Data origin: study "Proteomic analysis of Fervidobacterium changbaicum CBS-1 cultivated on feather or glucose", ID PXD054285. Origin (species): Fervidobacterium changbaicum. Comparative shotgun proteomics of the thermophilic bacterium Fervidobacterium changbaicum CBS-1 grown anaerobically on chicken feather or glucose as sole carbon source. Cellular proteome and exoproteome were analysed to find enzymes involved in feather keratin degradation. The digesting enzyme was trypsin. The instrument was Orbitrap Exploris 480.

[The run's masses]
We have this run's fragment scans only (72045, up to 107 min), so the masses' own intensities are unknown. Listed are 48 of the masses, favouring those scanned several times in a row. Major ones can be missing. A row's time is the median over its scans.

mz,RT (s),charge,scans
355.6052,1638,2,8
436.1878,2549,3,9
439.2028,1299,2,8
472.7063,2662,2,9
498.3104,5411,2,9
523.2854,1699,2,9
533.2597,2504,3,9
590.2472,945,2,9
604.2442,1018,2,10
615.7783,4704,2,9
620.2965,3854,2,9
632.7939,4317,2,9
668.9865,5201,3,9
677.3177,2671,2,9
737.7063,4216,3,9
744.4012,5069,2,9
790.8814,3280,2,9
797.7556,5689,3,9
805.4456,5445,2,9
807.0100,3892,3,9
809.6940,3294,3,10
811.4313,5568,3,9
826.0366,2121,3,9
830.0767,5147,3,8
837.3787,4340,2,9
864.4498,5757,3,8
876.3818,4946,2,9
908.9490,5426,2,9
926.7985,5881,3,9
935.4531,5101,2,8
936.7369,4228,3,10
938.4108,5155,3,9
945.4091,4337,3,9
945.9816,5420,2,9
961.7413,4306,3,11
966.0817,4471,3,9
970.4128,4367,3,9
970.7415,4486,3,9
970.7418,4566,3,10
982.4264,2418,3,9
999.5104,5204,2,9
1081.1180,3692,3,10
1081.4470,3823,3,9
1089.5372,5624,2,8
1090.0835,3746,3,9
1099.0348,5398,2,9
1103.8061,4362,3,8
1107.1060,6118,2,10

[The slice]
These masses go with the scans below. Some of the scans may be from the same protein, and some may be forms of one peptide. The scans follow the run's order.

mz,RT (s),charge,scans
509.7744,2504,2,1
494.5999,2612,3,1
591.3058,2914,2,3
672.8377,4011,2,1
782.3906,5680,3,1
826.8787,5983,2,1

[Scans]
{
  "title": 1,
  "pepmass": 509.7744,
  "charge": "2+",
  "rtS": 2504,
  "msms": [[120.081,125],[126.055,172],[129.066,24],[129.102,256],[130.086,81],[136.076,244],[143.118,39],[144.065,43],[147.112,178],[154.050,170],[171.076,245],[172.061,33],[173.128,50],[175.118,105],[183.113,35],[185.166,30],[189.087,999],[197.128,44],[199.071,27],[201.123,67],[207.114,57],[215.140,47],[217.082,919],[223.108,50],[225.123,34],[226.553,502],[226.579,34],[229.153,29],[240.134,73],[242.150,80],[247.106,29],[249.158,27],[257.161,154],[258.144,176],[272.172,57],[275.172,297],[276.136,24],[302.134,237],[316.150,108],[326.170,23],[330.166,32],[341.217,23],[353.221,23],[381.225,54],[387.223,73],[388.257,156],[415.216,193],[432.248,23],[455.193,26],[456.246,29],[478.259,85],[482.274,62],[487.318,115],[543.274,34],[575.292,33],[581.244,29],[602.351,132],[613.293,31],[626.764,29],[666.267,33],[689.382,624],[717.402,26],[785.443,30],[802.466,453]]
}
Candidates, best first:
* SEISDVIQK (confidence 0.99)
Interpreted peaks: a2 at 189.087 | b2 at 217.082 | y6 at 689.382 | y7 at 802.466 | y2 at 275.172 | y1-H2O at 129.102 | internal SDV at 302.134 | internal ISDV at 415.216 | y1 at 147.112 | y2-NH3 at 258.144 | y3 at 388.257 | y2-H2O at 257.161 | y5 at 602.351 | internal ISD at 316.150 | y1-NH3 at 130.086 | internal IQ at 242.150 | internal IS at 201.123 | internal IS-CO at 173.128 | internal IS-H2O at 183.113 | b3 at 330.166 | y7-NH3 at 785.443 | internal DVIQ at 456.246 | b2-H2O at 199.071 | internal VIQ at 341.217

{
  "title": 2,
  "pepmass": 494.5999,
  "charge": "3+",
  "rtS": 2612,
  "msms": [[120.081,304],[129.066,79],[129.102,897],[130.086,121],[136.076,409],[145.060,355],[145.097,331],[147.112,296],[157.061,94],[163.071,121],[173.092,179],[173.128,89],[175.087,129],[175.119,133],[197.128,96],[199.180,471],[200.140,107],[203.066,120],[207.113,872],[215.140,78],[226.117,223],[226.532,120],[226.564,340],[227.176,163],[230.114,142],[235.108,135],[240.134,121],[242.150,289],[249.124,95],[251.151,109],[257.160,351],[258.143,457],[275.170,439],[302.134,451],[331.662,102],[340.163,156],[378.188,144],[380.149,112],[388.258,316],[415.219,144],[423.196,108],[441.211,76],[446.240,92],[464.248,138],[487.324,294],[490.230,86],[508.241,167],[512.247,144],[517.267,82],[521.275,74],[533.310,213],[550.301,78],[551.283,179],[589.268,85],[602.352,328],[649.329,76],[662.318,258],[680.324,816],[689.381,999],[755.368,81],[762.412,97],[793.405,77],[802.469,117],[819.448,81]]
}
Compared with scan 1, this peptide measures about 463.24 Da heavier. Shared peaks include scan 1's y1, y2, y3, y5, y6 and y7. Shifted by that mass: scan 1's b2 to 680.324 (b6 here), b3 to 793.405 (b7 here).
Candidates, best first:
* TAKYSEISDVIQK (confidence 0.99)
Interpreted peaks: y6 at 689.381 | y1-H2O at 129.102 | b6 at 680.324 | y2-NH3 at 258.143 | internal SDV at 302.134 | y2 at 275.170 | imm(Y) at 136.076 | y2-H2O at 257.160 | a2 at 145.097 | y5 at 602.352 | y3 at 388.258 | y1 at 147.112 | y4 at 487.324 | internal IQ at 242.150 | b6-H2O at 662.318 | b5 at 551.283 | b2 at 173.092 | internal KYSE at 508.241 | internal ISDV at 415.219 | b4 at 464.248 | y1-NH3 at 130.086 | internal SD at 203.066 | y7 at 802.469 | internal AK at 200.140 | b6-H2O²⁺ at 331.662 | b4-H2O at 446.240 | b7 at 793.405

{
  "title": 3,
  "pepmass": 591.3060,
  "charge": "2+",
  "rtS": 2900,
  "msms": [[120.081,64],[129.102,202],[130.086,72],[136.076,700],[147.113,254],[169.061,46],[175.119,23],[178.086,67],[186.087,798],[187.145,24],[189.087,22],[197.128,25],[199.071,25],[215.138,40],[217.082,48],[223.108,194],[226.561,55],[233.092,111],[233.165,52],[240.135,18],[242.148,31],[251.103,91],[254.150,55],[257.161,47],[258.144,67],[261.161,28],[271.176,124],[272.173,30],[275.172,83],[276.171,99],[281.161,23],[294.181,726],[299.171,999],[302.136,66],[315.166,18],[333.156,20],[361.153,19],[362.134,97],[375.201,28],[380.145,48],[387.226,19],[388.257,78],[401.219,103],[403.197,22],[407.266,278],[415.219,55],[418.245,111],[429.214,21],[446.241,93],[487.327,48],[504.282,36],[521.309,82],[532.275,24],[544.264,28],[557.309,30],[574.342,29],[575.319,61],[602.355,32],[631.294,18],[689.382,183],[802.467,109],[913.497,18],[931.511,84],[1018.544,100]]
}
Relative to scan 1, this peptide measures about 163.06 Da heavier. Recurring here: scan 1's y1, y2, y3, y5, y6 and y7. Moved by the same mass: that scan's b2 to 380.145 (b3 here).
Candidates, best first:
* YSEISDVIQK (confidence 0.99)
Interpreted peaks: imm(Y) at 136.076 | y1 at 147.113 | y1-H2O at 129.102 | a2 at 223.108 | y6 at 689.382 | b2-H2O at 233.092 | y7 at 802.467 | y9 at 1018.544 | b3-H2O at 362.134 | b2 at 251.103 | y8 at 931.511 | y2 at 275.172 | y3 at 388.257 | y1-NH3 at 130.086 | y2-NH3 at 258.144 | internal SDV at 302.136 | internal ISDV at 415.219 | b3 at 380.145 | y4 at 487.327 | y2-H2O at 257.161 | y5 at 602.355 | y8-H2O at 913.497

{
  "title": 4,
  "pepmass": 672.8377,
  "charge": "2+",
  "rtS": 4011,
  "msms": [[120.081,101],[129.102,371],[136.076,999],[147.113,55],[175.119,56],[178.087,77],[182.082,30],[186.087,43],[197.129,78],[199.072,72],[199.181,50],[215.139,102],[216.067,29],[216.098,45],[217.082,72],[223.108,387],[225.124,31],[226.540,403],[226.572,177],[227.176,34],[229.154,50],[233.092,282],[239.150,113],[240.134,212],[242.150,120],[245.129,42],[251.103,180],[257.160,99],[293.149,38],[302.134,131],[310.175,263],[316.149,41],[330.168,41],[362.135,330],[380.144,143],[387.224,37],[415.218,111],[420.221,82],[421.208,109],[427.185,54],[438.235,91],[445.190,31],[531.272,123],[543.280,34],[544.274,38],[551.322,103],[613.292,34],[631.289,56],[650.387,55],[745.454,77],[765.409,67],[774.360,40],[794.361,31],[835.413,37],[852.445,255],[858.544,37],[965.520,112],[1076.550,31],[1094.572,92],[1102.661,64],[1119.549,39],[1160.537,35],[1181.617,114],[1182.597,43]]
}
Compared with scan 3, this peptide measures about 163.06 Da heavier. The peaks in common include scan 3's b2 and b3. Shifted by that mass: scan 3's y1 to 310.175 (y2 here), y2 to 438.235 (y3 here), y3 to 551.322 (y4 here), y4 to 650.387 (y5 here), y5 to 765.409 (y6 here).
Candidates, best first:
* YSEISDVIQKY (confidence 0.99)
Interpreted peaks: imm(Y) at 136.076 | a2 at 223.108 | b3-H2O at 362.135 | b2-H2O at 233.092 | y2 at 310.175 | y7 at 852.445 | b2 at 251.103 | b3 at 380.144 | internal SDV at 302.134 | internal IQ at 242.150 | y10 at 1181.617 | y8 at 965.520 | internal ISDV at 415.218 | y3-NH3 at 421.208 | y4 at 551.322 | internal QK at 257.160 | y9 at 1094.572 | y3 at 438.235 | y3-H2O at 420.221 | internal SE at 217.082 | internal SE-H2O at 199.072 | y6 at 765.409 | y5 at 650.387 | internal SEI at 330.168 | internal ISD at 316.149 | y2-NH3 at 293.149 | y7-NH3 at 835.413 | b7 at 794.361 | y9-H2O at 1076.550 | internal EISD at 445.190 | y1 at 182.082

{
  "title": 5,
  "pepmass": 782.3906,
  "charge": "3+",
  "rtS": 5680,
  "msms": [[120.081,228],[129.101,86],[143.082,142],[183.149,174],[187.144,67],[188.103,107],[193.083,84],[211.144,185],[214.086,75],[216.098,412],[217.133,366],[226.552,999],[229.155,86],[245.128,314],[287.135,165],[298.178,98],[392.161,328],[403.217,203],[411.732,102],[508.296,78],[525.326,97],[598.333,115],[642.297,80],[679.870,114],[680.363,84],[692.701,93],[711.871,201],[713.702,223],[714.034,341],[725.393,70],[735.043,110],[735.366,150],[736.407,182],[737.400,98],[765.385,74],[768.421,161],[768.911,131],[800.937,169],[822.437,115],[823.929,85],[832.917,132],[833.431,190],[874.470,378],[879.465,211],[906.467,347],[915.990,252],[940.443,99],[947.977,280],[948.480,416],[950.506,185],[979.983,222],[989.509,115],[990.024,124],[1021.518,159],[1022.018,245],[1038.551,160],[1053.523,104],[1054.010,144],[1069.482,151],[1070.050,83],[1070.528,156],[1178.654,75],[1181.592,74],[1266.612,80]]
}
Candidates, best first:
* AAPFM(+15.99)FELYGM(+15.99)FVNAVPRPR (confidence 0.90)
Interpreted peaks: y15-CH4SO²⁺ at 874.470 | y15²⁺ at 906.467 | y17-CH4SO²⁺+i at 1022.018 | imm(F) at 120.081 | y16²⁺ at 979.983 | y12²⁺ at 711.871 | y13-CH4SO²⁺ at 736.407 | y13²⁺ at 768.421 | y17-CH4SO²⁺ at 1021.518 | b2 at 143.082 | y12-CH4SO²⁺ at 679.870 | y17²⁺ at 1053.523 | y4 at 525.326 | y14-H2O²⁺ at 823.929 | y4-NH3 at 508.296

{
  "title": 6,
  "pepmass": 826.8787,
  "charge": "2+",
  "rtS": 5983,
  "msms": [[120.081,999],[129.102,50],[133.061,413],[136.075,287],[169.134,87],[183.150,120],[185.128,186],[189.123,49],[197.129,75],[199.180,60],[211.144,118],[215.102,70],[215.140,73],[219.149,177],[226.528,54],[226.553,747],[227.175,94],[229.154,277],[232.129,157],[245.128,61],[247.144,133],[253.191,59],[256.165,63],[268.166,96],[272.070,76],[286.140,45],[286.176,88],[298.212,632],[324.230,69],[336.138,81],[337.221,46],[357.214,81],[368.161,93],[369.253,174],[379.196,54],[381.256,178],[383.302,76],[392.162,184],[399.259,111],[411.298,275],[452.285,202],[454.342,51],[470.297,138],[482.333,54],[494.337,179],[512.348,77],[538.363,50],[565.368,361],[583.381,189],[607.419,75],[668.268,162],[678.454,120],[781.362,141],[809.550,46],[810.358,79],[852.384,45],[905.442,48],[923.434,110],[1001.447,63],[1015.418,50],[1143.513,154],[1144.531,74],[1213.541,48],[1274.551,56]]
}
Candidates, best first:
* AAPFM(+15.99)FELYGMFVN (confidence 0.85)
Interpreted peaks: imm(F) at 120.081 | y1 at 133.061 | imm(Y) at 136.075 | internal PFM(+15.99) at 392.162 | y2 at 232.129 | b10 at 1143.513 | b8 at 923.434 | internal GMF at 336.138 | b7 at 810.358 | y2-NH3 at 215.102 | b11 at 1274.551 | y3 at 379.196

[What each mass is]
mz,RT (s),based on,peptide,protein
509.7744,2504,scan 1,SEISDVIQK,ABC transporter substrate-binding protein (A0ABX5QVM0)
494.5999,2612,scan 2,TAKYSEISDVIQK,ABC transporter substrate-binding protein (A0ABX5QVM0)
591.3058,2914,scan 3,YSEISDVIQK,ABC transporter substrate-binding protein (A0ABX5QVM0)
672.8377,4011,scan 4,YSEISDVIQKY,ABC transporter substrate-binding protein (A0ABX5QVM0)
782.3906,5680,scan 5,AAPFM(+15.99)FELYGM(+15.99)FVNAVPRPR,ABC transporter substrate-binding protein (A0ABX5QVM0)
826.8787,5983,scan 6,AAPFM(+15.99)FELYGMFVN,ABC transporter substrate-binding protein (A0ABX5QVM0)

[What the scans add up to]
- Scans 1, 2, 3, 4, 5 and 6: 6 peptides of ABC transporter substrate-binding protein (CBS1_00235, A0ABX5QVM0). These scans cover residues 355-388 of its 416 residues.